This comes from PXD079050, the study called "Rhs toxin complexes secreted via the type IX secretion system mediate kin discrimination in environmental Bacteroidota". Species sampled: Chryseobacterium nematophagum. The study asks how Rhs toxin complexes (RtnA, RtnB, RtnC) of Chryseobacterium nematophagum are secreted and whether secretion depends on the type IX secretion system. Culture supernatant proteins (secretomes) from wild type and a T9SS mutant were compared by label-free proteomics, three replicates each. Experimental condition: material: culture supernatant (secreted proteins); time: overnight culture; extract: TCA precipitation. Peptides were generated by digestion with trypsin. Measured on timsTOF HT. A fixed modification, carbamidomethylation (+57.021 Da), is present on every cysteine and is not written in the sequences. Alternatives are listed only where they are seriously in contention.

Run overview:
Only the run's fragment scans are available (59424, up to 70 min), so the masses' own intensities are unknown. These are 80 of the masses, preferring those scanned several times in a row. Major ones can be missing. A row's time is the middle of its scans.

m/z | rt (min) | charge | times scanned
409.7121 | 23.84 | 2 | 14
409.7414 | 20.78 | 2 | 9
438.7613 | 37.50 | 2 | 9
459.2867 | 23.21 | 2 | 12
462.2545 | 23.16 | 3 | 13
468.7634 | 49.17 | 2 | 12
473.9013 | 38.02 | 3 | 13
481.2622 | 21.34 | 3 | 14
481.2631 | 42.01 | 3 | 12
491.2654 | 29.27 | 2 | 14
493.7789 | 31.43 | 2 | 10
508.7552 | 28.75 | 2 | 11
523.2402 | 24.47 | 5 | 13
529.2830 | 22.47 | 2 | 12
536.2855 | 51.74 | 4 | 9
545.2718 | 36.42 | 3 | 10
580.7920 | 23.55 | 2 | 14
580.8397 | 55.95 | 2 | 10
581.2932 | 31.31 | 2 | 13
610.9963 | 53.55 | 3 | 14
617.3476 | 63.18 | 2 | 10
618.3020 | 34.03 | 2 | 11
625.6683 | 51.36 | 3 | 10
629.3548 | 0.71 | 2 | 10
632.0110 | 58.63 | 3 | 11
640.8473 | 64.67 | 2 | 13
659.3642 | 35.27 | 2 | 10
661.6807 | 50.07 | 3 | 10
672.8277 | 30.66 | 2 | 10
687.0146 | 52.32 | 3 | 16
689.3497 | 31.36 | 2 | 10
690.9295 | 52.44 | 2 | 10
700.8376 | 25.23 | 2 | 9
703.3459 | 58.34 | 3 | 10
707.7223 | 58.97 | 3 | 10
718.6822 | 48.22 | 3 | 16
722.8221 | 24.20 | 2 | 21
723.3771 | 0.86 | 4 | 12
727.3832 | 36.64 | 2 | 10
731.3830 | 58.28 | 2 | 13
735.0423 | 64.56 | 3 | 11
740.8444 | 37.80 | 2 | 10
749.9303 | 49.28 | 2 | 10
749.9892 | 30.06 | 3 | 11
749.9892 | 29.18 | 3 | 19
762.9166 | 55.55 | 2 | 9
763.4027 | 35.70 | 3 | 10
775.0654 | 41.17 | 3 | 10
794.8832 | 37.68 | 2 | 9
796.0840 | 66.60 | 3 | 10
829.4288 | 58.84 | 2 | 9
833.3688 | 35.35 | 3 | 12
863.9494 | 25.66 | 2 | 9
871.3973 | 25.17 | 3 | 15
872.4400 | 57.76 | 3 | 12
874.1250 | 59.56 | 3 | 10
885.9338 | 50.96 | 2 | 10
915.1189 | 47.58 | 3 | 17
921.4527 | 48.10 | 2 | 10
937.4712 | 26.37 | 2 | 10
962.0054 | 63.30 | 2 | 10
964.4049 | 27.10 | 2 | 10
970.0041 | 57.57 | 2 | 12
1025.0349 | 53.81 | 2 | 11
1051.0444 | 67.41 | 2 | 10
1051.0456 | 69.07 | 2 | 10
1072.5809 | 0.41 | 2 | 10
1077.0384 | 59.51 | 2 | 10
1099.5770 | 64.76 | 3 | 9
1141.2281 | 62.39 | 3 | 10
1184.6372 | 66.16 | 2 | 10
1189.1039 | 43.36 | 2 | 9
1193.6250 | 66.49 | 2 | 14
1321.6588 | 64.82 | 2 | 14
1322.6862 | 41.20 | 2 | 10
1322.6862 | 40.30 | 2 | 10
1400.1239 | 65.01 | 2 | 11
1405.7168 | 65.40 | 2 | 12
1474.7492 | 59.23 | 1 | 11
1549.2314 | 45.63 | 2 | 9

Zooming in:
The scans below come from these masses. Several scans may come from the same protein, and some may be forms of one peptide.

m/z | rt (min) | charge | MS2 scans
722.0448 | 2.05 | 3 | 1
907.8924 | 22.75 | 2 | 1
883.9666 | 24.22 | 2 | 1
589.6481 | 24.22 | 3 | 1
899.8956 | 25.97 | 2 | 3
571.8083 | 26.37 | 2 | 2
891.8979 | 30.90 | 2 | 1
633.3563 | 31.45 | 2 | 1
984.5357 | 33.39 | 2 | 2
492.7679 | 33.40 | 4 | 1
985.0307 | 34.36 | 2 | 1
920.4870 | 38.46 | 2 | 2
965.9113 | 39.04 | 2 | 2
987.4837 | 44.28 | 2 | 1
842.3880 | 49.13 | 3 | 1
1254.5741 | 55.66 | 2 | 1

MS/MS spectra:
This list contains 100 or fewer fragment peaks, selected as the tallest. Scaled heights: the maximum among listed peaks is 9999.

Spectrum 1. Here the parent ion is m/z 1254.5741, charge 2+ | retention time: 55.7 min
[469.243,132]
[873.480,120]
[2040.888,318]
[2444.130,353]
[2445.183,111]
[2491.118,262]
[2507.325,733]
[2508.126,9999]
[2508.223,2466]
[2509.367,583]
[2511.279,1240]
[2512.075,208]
Peak assignments:
- 469.24: y4
- 873.48: y7 +KYL
- 2040.89: y19
- 2508.13: parent
Peptide: [-17.0265]-QAITAAGSGCMAAM[+15.9949]DAEKYLAELH
Chance of being right: 35%
Not ruled out: [-17.0265]-QAITAAGSGCM[+15.9949]AAMDAEKYLAELH, 25%

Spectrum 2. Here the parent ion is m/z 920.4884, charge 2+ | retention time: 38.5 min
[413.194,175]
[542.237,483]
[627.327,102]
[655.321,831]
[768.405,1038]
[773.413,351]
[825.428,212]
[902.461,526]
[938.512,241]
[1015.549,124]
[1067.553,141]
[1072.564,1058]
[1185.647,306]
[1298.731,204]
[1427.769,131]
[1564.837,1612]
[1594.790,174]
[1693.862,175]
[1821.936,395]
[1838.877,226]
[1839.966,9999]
Peak assignments:
- 773.41: y7
- 902.46: y8 +E
- 1015.55: y9 +I
- 1072.56: y10 +G
- 1185.65: y11 +I
- 1298.73: y12 +L
- 1427.77: y13 +E
- 1564.84: y14 +H
- 413.19: b3 +FQH
- 542.24: b4 +E
- 655.32: b5 +L
- 768.41: b6 +I
- 825.43: b7 +G
- 938.51: b8 +I
- 1067.55: b9 +E
- 1594.79: b14
- 1693.86: b15 +V
- 627.33: a5
- 1839.97: parent
Peptide: FQHELIGIEGENNLVK
Chance of being right: 99%
Not ruled out: n/a

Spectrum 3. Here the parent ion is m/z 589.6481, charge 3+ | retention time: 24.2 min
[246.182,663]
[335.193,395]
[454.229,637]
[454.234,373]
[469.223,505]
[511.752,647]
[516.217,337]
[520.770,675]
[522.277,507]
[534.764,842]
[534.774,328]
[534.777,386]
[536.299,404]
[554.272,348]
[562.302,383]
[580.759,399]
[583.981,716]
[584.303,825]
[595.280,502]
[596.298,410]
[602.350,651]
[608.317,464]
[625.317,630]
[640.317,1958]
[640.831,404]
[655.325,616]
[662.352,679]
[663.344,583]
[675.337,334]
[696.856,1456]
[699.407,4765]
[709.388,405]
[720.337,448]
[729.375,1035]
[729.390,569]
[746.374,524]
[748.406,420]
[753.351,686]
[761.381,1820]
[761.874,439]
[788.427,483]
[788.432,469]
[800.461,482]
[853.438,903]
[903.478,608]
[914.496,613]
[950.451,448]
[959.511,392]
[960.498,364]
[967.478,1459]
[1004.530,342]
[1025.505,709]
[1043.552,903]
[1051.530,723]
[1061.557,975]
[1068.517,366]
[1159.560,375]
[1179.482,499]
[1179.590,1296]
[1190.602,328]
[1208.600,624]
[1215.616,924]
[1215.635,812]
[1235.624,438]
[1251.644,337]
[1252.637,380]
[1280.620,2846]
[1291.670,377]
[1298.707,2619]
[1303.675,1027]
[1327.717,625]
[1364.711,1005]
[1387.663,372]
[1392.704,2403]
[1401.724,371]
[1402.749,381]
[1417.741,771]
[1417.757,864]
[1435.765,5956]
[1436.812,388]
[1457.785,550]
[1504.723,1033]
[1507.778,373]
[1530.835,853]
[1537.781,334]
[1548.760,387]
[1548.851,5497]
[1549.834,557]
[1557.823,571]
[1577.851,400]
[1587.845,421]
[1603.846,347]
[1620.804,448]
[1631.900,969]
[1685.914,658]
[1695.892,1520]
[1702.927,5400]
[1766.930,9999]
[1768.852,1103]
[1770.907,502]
Peak assignments:
- 246.18: y2 +VK
- 602.35: y5 +NIE
- 699.41: y6 +P
- 800.46: y7 +T
- 914.50: y8 +N
- 1043.55: y9 +E
- 522.28: y9^2+
- 1298.71: y11 +RV
- 1435.77: y12 +H
- 1548.85: y13 +I
- 1695.89: y14 +M[+15.9949]
- 469.22: b4
- 625.32: b5 +R
- 853.44: b7 +VE
- 967.48: b8 +N
- 1068.52: b9 +T
- 534.76: b9^2+
- 640.32: b11^2+ +PN
- 1392.70: b12 +I
- 696.86: b12^2+
- 761.38: b13^2+ +E
- 1620.80: b14 +V
- 1417.76: y12-H2O
- 709.39: y12-H2O^2+
- 1530.84: y13-H2O
- 903.48: b8-CH4SO
- 950.45: b8-NH3
- 1004.53: b9-CH4SO
- 1215.62: b11-CH4SO
- 1504.72: b13-NH3
- 1364.71: a12
- 583.98: parent-NH3^3+
- 1766.93: parent
- 454.23: internal PNIE
Peptide: AM[+15.9949]IHRVENTPNIEVK
Chance of being right: 99%
Not ruled out: n/a

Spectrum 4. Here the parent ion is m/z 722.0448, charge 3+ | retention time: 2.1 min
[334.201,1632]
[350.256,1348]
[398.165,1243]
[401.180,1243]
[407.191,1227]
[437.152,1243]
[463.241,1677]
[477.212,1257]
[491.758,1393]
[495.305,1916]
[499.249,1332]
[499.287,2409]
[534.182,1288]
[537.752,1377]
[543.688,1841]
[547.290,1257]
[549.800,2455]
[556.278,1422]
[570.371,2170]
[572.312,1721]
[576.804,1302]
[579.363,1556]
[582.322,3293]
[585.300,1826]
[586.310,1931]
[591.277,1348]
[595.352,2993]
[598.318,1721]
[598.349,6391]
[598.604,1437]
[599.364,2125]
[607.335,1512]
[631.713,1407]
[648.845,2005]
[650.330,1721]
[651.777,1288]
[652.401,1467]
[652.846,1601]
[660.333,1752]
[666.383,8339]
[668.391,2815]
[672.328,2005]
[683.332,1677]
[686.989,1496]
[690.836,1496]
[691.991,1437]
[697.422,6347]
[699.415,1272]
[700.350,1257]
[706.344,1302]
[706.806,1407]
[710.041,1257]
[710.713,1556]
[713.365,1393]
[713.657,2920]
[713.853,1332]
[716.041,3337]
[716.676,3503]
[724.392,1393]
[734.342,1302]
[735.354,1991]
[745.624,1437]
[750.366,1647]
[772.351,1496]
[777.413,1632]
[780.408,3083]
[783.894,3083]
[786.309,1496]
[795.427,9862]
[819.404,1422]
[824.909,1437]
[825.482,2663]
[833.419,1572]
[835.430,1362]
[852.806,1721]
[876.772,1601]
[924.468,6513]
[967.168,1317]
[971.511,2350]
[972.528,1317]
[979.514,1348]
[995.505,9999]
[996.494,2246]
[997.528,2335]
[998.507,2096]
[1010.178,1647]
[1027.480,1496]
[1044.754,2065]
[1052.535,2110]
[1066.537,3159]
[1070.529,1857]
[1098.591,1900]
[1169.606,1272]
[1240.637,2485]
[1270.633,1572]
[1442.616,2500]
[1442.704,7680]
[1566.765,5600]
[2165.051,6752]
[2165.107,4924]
Peak assignments:
- 595.35: y5
- 666.38: y6 +A
- 795.43: y7 +E
- 924.47: y8 +E
- 995.51: y9 +A
- 1066.54: y10 +A
- 734.34: y15^2+
- 1566.77: y16 +V
- 783.89: y16^2+
- 833.42: y17^2+ +V
- 660.33: y20^3+ +DVV
- 499.29: b5
- 598.35: b6 +V
- 697.42: b7 +V
- 825.48: b9 +GA
- 997.53: b11 +GD
- 1098.59: b12 +T
- 549.80: b12^2+
- 1169.61: b13 +A
- 1240.64: b14 +A
- 777.41: y7-H2O
- 824.91: y17-NH3^2+
- 979.51: b11-H2O
- 576.80: b13-NH3^2+
- 716.04: parent-H2O^3+
Peptide: GKDVVVVGAGDTAAEEATYLAK
Chance of being right: 99%
Not ruled out: n/a

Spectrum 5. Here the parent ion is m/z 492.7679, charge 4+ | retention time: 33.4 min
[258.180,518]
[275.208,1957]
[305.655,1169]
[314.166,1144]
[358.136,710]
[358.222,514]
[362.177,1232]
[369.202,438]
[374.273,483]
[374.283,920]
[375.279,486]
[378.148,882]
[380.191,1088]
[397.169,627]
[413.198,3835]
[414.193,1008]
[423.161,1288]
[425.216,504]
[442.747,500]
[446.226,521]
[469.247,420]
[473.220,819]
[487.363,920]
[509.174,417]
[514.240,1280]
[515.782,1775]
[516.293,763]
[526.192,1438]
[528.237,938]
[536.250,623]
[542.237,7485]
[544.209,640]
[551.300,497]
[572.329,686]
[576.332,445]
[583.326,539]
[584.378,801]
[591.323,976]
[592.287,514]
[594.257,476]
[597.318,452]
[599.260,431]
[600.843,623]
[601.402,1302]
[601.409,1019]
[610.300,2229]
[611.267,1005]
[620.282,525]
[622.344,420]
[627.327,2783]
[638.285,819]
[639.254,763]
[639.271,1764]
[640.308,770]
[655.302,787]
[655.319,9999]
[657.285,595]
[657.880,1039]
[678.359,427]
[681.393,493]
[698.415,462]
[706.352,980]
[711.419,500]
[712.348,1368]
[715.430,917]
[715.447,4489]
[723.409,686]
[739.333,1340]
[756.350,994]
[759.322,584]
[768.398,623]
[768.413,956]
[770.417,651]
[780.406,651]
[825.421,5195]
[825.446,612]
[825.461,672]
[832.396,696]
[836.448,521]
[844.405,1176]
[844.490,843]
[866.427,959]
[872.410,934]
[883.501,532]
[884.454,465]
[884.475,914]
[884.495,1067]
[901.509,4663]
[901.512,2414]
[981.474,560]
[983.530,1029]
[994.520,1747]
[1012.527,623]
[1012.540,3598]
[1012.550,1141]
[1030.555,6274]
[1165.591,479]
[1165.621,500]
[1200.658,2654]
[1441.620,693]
Relative to scan 2, the neutral mass is about 128.08 Da heavier. Shared peaks include scan 2's b3, b4, b5, b6 and b7. Shifted by that mass: scan 2's y7 to 901.51 (y8 here), y8 to 1030.56 (y9 here), y10 to 1200.66 (y11 here).
Peak assignments:
- 275.21: y2 +KK
- 374.27: y3 +V
- 487.36: y4 +L
- 601.40: y5 +N
- 715.45: y6 +N
- 358.22: y6^2+
- 844.49: y7 +E
- 901.51: y8 +G
- 1030.56: y9 +E
- 515.78: y9^2+
- 572.33: y10^2+ +I
- 1200.66: y11 +G
- 600.84: y11^2+
- 413.20: b3 +FQH
- 542.24: b4 +E
- 655.32: b5 +L
- 768.40: b6 +I
- 825.42: b7 +G
- 258.18: y2-NH3
- 584.38: y5-NH3
- 698.42: y6-NH3
- 883.50: y8-H2O
- 884.48: y8-NH3
- 442.75: y8-NH3^2+
- 1012.54: y9-H2O
- 638.29: b5-NH3
- 514.24: a4
- 627.33: a5
- 358.14: internal ENN
- 380.19: internal HEL
Peptide: FQHELIGIEGENNLVKK
Chance of being right: 99%
Not ruled out: n/a

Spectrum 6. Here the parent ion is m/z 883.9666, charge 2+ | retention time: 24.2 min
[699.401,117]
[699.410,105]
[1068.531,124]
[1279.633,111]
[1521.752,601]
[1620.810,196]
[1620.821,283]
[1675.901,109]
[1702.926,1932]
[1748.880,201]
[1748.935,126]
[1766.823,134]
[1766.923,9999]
The same neutral mass as scan 3, at another charge and at about the same time. Recurring here: that scan's b9, b14 and y6.
Peak assignments:
- 699.40: y6
- 1068.53: b9
- 1279.63: b11 +PN
- 1521.75: b13 +IE
- 1620.82: b14 +V
- 1766.92: parent
Peptide: AM[+15.9949]IHRVENTPNIEVK
Chance of being right: 90%
Not ruled out: n/a

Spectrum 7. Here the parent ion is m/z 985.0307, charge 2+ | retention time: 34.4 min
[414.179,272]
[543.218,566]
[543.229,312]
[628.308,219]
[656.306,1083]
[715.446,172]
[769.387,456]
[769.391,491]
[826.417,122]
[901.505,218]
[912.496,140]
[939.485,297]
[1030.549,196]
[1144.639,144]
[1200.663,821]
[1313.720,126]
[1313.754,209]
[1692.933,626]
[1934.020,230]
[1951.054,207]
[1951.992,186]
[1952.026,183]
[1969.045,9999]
Compared with scan 5, the neutral mass is about 1.00 Da heavier. Shared peaks include scan 5's y6, y8, y9 and y11. Shifted by that mass: that scan's b6 to 769.39, b7 to 826.42.
Peak assignments:
- 715.45: y6
- 901.51: y8 +GE
- 1030.55: y9 +E
- 1200.66: y11 +GI
- 1313.75: y12 +I
- 1692.93: y15 +HEL
- 414.18: b3 +FQ[+0.9840]H
- 543.22: b4 +E
- 656.31: b5 +L
- 769.39: b6 +I
- 826.42: b7 +G
- 939.49: b8 +I
- 628.31: a5
- 1969.05: parent
Peptide: FQ[+0.9840]HELIGIEGENNLVKK
Chance of being right: 95%
Not ruled out: n/a

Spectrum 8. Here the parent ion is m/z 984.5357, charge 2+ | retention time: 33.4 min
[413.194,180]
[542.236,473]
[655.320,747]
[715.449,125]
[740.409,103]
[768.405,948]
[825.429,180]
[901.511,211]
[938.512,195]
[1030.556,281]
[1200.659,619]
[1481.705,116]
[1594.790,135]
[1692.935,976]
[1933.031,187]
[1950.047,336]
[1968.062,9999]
The same neutral mass as scan 5, in a different charge state and at about the same time. The peaks in common include scan 5's b4, b5, b6, b7, y6, y8, y9 and y11.
Peak assignments:
- 715.45: y6
- 901.51: y8 +GE
- 1030.56: y9 +E
- 1200.66: y11 +GI
- 1692.94: y15
- 413.19: b3 +FQH
- 542.24: b4 +E
- 655.32: b5 +L
- 768.41: b6 +I
- 825.43: b7 +G
- 938.51: b8 +I
- 1481.71: b13
- 1594.79: b14 +L
- 740.41: a6
- 1968.06: parent
Peptide: FQHELIGIEGENNLVKK
Chance of being right: 99%
Not ruled out: n/a

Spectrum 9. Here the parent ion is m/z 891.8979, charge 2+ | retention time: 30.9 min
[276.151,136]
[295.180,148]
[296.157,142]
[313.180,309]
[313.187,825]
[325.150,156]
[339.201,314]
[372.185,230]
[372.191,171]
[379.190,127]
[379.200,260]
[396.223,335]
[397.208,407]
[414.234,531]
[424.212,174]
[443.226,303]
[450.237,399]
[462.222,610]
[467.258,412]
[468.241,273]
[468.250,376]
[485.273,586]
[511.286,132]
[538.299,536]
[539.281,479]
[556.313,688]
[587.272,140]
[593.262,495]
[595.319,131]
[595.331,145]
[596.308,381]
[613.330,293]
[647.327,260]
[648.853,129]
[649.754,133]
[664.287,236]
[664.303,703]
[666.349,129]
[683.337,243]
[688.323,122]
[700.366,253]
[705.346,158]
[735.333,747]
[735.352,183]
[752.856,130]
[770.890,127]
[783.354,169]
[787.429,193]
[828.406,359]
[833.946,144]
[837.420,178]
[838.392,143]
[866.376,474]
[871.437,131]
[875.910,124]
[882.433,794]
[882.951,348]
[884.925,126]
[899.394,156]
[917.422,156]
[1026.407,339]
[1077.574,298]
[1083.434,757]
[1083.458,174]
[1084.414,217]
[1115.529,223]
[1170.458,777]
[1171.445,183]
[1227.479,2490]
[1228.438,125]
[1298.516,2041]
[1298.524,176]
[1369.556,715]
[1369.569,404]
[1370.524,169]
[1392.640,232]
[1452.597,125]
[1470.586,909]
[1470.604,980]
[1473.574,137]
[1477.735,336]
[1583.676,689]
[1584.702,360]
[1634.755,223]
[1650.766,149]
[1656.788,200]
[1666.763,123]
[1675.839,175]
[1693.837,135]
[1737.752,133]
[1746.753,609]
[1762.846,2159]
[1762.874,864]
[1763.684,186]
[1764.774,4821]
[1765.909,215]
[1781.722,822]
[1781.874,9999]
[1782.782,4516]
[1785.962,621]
Peak assignments:
- 276.15: y2 +EK
- 462.22: y4 +DA
- 593.26: y5 +M
- 664.30: y6 +A
- 735.33: y7 +A
- 866.38: y8 +M
- 1026.41: y9 +C
- 1083.43: y10 +G
- 1170.46: y11 +S
- 1227.48: y12 +G
- 1298.52: y13 +A
- 649.75: y13^2+
- 1369.56: y14 +A
- 1470.60: y15 +T
- 1583.68: y16 +I
- 313.19: b3 +QAI
- 414.23: b4 +T
- 485.27: b5 +A
- 556.31: b6 +A
- 613.33: b7 +G
- 700.37: b8 +S
- 917.42: b10 +GC
- 1452.60: y15-H2O
- 783.35: y16-H2O^2+
- 295.18: b3-H2O
- 296.16: b3-NH3
- 396.22: b4-H2O
- 397.21: b4-NH3
- 467.26: b5-H2O
- 468.25: b5-NH3
- 538.30: b6-H2O
- 539.28: b6-NH3
- 595.32: b7-H2O
- 596.31: b7-NH3
- 683.34: b8-NH3
- 899.39: b10-H2O
- 1782.78: parent
Peptide: QAITAAGSGCMAAMDAEK
Chance of being right: 99%
Not ruled out: n/a

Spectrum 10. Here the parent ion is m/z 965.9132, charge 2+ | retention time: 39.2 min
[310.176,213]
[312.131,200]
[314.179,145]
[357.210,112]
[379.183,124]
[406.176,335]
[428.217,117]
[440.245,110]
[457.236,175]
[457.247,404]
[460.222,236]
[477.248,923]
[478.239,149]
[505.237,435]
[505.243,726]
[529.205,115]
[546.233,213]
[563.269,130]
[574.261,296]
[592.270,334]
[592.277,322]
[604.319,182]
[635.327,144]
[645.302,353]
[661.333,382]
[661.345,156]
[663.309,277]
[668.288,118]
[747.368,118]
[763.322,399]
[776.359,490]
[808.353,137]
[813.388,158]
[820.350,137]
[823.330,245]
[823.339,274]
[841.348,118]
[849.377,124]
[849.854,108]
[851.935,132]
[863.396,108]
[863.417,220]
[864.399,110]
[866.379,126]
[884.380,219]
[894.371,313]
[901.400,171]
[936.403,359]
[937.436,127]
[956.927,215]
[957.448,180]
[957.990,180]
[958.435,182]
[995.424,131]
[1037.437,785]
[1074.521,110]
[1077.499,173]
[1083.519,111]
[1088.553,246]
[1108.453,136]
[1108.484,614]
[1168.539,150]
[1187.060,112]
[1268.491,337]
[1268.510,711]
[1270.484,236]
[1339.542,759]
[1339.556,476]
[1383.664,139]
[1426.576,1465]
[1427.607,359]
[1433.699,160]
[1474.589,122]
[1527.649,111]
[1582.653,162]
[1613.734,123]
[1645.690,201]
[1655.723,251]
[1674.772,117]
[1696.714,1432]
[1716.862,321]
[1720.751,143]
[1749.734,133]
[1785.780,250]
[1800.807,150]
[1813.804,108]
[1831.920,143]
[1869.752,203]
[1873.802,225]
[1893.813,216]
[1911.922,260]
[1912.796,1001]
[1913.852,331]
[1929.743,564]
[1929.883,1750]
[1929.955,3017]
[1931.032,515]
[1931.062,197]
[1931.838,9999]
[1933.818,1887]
Peak assignments:
- 310.18: y2 +YK
- 457.25: y3 +F
- 604.32: y4 +F
- 661.33: y5 +G
- 776.36: y6 +D
- 936.40: y7 +C
- 1037.44: y8 +T
- 1108.48: y9 +A
- 1268.51: y10 +C
- 1339.54: y11 +A
- 1426.58: y12 +S
- 763.32: y13^2+ +V
- 1582.65: y14 +G
- 820.35: y15^2+ +G
- 1696.71: y16 +G
- 884.38: y17^2+ +A
- 406.18: b5
- 505.24: b6 +V
- 592.27: b7 +S
- 663.31: b8 +A
- 823.34: b9 +C
- 894.37: b10 +A
- 995.42: b11 +T
- 1270.48: b13 +CD
- 1474.59: b15 +GF
- 546.23: y9-NH3^2+
- 1749.73: y17-H2O
- 574.26: b7-H2O
- 645.30: b8-H2O
- 477.25: a6
- 866.38: a10
Peptide: YAGGGVSACATCDGFFYK
Chance of being right: 99%
Not ruled out: n/a

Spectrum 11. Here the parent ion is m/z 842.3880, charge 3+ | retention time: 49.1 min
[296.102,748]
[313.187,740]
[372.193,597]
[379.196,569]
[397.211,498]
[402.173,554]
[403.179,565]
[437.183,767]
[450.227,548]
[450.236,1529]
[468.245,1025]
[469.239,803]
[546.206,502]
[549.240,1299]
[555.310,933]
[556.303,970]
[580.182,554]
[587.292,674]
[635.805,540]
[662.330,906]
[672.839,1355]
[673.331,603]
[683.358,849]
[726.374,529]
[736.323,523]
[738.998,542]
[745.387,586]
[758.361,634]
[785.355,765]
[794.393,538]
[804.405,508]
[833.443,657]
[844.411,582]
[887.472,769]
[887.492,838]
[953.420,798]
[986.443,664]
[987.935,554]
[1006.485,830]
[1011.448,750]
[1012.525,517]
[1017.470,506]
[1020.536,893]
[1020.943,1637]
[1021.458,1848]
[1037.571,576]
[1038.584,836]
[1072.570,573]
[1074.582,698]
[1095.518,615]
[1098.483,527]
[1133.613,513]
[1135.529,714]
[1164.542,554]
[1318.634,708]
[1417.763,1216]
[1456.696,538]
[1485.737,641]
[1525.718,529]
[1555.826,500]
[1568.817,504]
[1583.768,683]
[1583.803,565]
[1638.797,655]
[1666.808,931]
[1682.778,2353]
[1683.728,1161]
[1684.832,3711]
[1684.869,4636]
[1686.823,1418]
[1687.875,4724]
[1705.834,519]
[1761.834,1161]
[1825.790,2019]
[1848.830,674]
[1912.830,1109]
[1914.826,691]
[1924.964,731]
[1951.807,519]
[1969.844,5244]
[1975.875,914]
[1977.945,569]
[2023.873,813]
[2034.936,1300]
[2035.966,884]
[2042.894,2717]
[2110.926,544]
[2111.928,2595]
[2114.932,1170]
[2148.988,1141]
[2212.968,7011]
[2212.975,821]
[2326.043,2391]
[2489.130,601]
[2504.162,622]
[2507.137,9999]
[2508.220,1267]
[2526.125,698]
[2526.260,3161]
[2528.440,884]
Against scan 9, this peptide measures about 742.36 Da heavier. The peaks in common include that scan's b3 and b6. Shifted by that mass, divided by the ion's charge: scan 9's y10 to 1825.79 (y16 here), y11 to 1912.83 (y17 here), y12 to 1969.84 (y18 here), y13^2+ to 1020.94 (y19^2+ here), y14 to 2111.93 (y20 here).
Peak assignments:
- 469.24: y4
- 745.39: y6 +YL
- 1825.79: y16
- 1912.83: y17 +S
- 1969.84: y18 +G
- 1020.94: y19^2+ +A
- 2111.93: y20 +A
- 2212.97: y21 +T
- 2326.04: y22 +I
- 313.19: b3 +QAI
- 556.30: b6 +TAA
- 1848.83: y17-CH4SO
- 1098.48: y21-NH3^2+
- 397.21: b4-NH3
- 468.25: b5-NH3
- 2110.93: b21-NH3
Peptide: QAITAAGSGCMAAM[+15.9949]DAEKYLAELH
Chance of being right: 60%
Not ruled out: QAITAAGSGCM[+15.9949]AAMDAEKYLAELH, 30%

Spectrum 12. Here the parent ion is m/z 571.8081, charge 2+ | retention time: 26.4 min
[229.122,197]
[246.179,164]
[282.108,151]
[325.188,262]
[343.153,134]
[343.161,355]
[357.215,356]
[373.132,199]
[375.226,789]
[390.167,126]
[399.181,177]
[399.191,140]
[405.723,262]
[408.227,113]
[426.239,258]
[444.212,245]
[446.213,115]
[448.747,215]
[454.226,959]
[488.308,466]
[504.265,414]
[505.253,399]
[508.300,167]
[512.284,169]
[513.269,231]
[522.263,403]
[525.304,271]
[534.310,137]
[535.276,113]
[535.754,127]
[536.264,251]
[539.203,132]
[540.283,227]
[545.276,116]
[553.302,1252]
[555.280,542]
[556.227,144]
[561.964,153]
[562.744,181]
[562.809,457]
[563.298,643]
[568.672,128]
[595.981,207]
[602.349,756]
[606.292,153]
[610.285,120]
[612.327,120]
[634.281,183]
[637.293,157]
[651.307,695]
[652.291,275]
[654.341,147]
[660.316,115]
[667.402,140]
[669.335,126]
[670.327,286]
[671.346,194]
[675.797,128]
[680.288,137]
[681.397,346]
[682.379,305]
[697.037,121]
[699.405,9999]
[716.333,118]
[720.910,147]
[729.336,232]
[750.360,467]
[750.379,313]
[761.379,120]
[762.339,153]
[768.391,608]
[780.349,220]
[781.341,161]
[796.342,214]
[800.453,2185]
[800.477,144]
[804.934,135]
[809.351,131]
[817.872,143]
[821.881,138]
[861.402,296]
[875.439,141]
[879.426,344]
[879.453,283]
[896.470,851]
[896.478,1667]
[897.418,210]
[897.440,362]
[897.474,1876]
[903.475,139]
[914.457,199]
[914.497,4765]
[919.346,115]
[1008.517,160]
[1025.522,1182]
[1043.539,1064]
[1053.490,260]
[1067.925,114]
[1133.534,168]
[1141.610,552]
Relative to scan 6, the neutral mass is about 624.32 Da lighter. Shared peaks include that scan's y6. Shifted by that mass: that scan's b9 to 444.21 (b4 here), b13 to 897.44 (b8 here).
Peak assignments:
- 246.18: y2 +VK
- 375.23: y3 +E
- 488.31: y4 +I
- 602.35: y5 +N
- 699.41: y6 +P
- 800.45: y7 +T
- 914.50: y8 +N
- 1043.54: y9 +E
- 522.26: y9^2+
- 229.12: b2 +VE
- 343.16: b3 +N
- 444.21: b4 +T
- 768.39: b7 +PNI
- 897.44: b8 +E
- 357.22: y3-H2O
- 681.40: y6-H2O
- 682.38: y6-NH3
- 896.48: y8-H2O
- 897.47: y8-NH3
- 448.75: y8-H2O^2+
- 1025.52: y9-H2O
- 513.27: y9-H2O^2+
- 637.29: b6-H2O
- 750.38: b7-H2O
- 879.43: b8-H2O
- 562.81: parent-H2O^2+
- 563.30: parent-NH3^2+
- 325.19: internal PNI
- 426.24: internal TPNI
- 553.30: internal PNIEV
Peptide: VENTPNIEVK
Chance of being right: 99%
Not ruled out: n/a

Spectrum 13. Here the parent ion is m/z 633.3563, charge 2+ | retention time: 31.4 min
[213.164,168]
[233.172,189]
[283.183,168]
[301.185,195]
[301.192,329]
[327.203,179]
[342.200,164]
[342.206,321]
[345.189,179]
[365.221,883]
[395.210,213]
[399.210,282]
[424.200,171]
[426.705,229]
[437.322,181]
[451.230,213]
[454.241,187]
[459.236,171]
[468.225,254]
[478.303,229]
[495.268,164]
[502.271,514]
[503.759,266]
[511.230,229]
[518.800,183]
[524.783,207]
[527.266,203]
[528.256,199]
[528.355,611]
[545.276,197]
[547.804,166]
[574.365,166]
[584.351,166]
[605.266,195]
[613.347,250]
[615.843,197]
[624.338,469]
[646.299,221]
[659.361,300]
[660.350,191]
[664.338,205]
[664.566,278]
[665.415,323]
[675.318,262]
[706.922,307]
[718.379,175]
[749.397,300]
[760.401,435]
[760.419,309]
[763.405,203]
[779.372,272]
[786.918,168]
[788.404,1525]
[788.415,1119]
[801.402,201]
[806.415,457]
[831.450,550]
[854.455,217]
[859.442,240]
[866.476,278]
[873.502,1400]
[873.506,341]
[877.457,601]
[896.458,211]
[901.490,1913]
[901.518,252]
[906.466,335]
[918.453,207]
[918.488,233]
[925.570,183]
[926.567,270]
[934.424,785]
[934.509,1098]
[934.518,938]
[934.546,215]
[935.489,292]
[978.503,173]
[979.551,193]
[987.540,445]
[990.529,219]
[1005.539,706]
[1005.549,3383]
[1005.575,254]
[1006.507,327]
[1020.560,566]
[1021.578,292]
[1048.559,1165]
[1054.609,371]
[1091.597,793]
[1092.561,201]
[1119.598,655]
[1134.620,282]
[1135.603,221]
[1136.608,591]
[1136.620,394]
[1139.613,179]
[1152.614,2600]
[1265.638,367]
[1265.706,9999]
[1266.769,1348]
Peak assignments:
- 365.22: y3 +FAK
- 478.30: y4 +I
- 934.51: y8
- 1005.55: y9 +A
- 1152.61: y10 +F
- 659.36: b6
- 788.40: b7 +E
- 901.49: b8 +I
- 1048.56: b9 +F
- 524.78: b9^2+
- 1119.60: b10 +A
- 987.54: y9-H2O
- 1134.62: y10-H2O
- 1135.60: y10-NH3
- 1020.56: a9
- 1091.60: a10
- 1265.71: parent
- 399.21: internal AGNR
Peptide: LFAGNREIFAK
Chance of being right: 99%
Not ruled out: n/a

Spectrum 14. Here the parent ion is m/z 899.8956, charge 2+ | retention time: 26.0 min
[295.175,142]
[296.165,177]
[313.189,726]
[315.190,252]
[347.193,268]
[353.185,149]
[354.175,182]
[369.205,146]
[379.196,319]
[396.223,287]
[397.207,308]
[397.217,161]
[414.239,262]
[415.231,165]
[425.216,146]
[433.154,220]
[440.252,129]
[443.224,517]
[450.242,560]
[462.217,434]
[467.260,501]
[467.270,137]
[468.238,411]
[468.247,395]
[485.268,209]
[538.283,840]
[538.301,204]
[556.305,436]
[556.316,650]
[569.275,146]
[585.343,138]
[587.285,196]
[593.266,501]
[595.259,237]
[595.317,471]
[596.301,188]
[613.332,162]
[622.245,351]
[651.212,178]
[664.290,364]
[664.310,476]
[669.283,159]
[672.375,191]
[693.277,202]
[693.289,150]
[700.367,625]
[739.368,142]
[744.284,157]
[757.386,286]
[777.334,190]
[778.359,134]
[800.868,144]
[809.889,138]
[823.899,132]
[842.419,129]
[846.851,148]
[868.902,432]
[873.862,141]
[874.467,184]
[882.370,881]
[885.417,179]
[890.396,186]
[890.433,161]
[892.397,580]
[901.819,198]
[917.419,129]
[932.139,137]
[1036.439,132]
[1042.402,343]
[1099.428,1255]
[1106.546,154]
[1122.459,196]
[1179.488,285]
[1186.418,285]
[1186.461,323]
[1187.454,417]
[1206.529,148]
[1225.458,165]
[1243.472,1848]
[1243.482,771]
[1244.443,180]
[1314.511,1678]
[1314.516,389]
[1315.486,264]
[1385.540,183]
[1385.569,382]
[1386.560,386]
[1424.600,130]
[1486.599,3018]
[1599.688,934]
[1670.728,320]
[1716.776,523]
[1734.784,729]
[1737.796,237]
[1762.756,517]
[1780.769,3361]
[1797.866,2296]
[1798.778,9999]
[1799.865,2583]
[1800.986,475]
Compared with scan 9, this peptide measures about 16.00 Da heavier. Recurring here: that scan's b5, b6, b7, b8, b10, y4, y5 and y6. Moved by the same mass: that scan's y8 to 882.37, y9 to 1042.40, y10 to 1099.43, y11 to 1186.46, y12 to 1243.47.
Peak assignments:
- 347.19: y3 +AEK
- 462.22: y4 +D
- 593.27: y5 +M
- 664.29: y6 +A
- 882.37: y8 +M[+15.9949]A
- 1042.40: y9 +C
- 1099.43: y10 +G
- 1186.46: y11 +S
- 1243.47: y12 +G
- 622.25: y12^2+
- 1314.51: y13 +A
- 1385.54: y14 +A
- 693.28: y14^2+
- 1486.60: y15 +T
- 1599.69: y16 +I
- 1670.73: y17 +A
- 313.19: b3 +QAI
- 414.24: b4 +T
- 485.27: b5 +A
- 556.31: b6 +A
- 613.33: b7 +G
- 700.37: b8 +S
- 757.39: b9 +G
- 917.42: b10 +C
- 1206.53: b13 +M[+15.9949]AA
- 1122.46: y11-CH4SO
- 1225.46: y12-H2O
- 295.18: b3-H2O
- 296.17: b3-NH3
- 396.22: b4-H2O
- 397.21: b4-NH3
- 467.26: b5-H2O
- 468.25: b5-NH3
- 538.30: b6-H2O
- 595.32: b7-H2O
- 596.30: b7-NH3
- 739.37: b9-H2O
- 1798.78: parent
Peptide: QAITAAGSGCM[+15.9949]AAMDAEK
Chance of being right: 99%
Not ruled out: n/a

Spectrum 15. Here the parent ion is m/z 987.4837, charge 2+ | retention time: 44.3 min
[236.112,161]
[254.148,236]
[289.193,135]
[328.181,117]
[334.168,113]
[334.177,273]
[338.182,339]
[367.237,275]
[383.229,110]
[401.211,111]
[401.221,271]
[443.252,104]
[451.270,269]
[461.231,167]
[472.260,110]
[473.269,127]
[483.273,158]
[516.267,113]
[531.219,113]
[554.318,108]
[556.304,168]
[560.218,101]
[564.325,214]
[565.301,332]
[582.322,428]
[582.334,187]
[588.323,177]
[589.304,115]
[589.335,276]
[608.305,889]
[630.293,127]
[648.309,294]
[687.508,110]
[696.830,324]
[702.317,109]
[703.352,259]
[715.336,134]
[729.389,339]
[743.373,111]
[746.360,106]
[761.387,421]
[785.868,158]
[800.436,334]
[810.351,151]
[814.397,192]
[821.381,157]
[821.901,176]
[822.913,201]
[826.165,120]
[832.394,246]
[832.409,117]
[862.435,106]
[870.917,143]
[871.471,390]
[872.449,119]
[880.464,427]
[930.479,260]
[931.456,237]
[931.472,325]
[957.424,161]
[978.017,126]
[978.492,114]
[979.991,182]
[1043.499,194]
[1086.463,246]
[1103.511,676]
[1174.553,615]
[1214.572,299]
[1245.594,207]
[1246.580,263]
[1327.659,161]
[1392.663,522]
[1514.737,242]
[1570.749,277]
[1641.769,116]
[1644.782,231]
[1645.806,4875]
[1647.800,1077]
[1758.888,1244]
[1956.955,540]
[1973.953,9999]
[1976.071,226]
Peak assignments:
- 338.18: y2 +YR
- 451.27: y3 +I
- 588.32: y4 +H
- 703.35: y5 +D
- 832.39: y6 +Q[+0.9840]
- 931.46: y7 +V
- 1103.51: y9 +GD
- 1174.55: y10 +A
- 1245.59: y11 +A
- 1392.66: y12 +F
- 696.83: y12^2+
- 746.36: y13^2+ +V
- 1645.81: y15 +PG
- 1758.89: y16 +L
- 582.32: b6
- 729.39: b7 +F
- 800.44: b8 +A
- 871.47: b9 +A
- 1043.50: b11 +GD
- 814.40: y6-H2O
- 564.33: b6-H2O
- 565.30: b6-NH3
- 978.49: parent-H2O^2+
- 254.15: internal PGV
- 401.22: internal PGVF
Peptide: TNLPGVFAAGDVQ[+0.9840]DHIYR
Chance of being right: 99%
Not ruled out: n/a

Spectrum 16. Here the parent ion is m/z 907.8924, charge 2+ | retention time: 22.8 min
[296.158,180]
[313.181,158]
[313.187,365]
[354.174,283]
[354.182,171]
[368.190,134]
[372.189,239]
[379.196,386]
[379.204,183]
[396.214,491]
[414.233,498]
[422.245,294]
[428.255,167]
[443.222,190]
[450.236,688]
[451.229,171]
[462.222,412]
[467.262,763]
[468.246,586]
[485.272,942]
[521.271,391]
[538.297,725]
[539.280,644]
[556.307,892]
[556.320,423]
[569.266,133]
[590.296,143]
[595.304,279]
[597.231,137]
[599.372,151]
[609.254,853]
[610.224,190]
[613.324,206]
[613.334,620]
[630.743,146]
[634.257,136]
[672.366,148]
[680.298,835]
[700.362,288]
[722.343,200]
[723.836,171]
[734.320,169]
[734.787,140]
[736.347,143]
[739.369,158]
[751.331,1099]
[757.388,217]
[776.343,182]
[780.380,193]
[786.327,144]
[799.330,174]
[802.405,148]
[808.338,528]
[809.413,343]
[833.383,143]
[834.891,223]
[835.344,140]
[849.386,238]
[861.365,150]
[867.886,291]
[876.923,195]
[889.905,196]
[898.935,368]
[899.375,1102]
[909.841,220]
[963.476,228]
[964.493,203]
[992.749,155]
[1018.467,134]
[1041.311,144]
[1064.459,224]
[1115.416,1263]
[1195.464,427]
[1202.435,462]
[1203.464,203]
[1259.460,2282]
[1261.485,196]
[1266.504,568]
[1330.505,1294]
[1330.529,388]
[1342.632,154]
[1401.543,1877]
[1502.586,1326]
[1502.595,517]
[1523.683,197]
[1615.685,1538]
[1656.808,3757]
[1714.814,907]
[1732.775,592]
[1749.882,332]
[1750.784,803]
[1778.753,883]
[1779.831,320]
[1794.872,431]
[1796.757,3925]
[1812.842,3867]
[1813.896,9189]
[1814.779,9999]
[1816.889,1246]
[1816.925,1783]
Compared with scan 14, the neutral mass is about 15.99 Da heavier. Shared peaks include scan 14's b3, b4, b5, b6, b7, b8, b9 and y4. Moved by the same mass: scan 14's y5 to 609.25, y6 to 680.30, y10 to 1115.42, y11 to 1202.44, y12 to 1259.46.
Peak assignments:
- 462.22: y4
- 609.25: y5 +M[+15.9949]
- 680.30: y6 +A
- 751.33: y7 +A
- 1115.42: y10 +GCM[+15.9949]
- 1202.44: y11 +S
- 1259.46: y12 +G
- 1330.51: y13 +A
- 1401.54: y14 +A
- 1502.60: y15 +T
- 1615.69: y16 +I
- 808.34: y16^2+
- 313.19: b3 +QAI
- 414.23: b4 +T
- 485.27: b5 +A
- 556.31: b6 +A
- 613.33: b7 +G
- 700.36: b8 +S
- 757.39: b9 +G
- 1064.46: b11 +CM[+15.9949]
- 1195.46: y12-CH4SO
- 1266.50: y13-CH4SO
- 776.34: y16-CH4SO^2+
- 799.33: y16-H2O^2+
- 835.34: y17-NH3^2+
- 296.16: b3-NH3
- 467.26: b5-H2O
- 468.25: b5-NH3
- 538.30: b6-H2O
- 539.28: b6-NH3
- 739.37: b9-H2O
- 672.37: a8
- 899.38: parent-NH3^2+
- 1814.78: parent
Peptide: QAITAAGSGCM[+15.9949]AAM[+15.9949]DAEK
Chance of being right: 99%
Not ruled out: n/a

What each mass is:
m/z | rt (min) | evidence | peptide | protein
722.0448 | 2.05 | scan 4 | GKDVVVVGAGDTAAEEATYLAK | trxB
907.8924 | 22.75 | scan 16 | QAITAAGSGCM[+15.9949]AAM[+15.9949]DAEK | trxB
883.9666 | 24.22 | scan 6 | AM[+15.9949]IHRVENTPNIEVK | trxB
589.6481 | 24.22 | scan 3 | AM[+15.9949]IHRVENTPNIEVK | trxB
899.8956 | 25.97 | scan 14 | QAITAAGSGCM[+15.9949]AAMDAEK | trxB
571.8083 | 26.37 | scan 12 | VENTPNIEVK | trxB
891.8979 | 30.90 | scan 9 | QAITAAGSGCMAAMDAEK | trxB
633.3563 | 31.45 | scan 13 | LFAGNREIFAK | trxB
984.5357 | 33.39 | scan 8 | FQHELIGIEGENNLVKK | trxB
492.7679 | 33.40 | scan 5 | FQHELIGIEGENNLVKK | trxB
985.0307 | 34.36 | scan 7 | FQ[+0.9840]HELIGIEGENNLVKK | trxB
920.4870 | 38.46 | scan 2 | FQHELIGIEGENNLVK | trxB
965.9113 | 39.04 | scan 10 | YAGGGVSACATCDGFFYK | trxB
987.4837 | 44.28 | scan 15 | TNLPGVFAAGDVQ[+0.9840]DHIYR | trxB
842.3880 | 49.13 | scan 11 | QAITAAGSGCMAAM[+15.9949]DAEKYLAELH (site uncertain) | trxB
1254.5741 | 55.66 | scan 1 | [-17.0265]-QAITAAGSGCMAAM[+15.9949]DAEKYLAELH (only a guess) | trxB, if the peptide is right

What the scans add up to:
- Scans 2, 3, 4, 5, 6, 7, 8, 9, 10, 11, 12, 13, 14, 15 and 16: 10 peptides of Thioredoxin reductase (trxB, A0A3M7TGU9). These scans cover residues 99-109, 130-169, 188-219 and 272-313 of its 313 residues. Scan 1 may belong here too.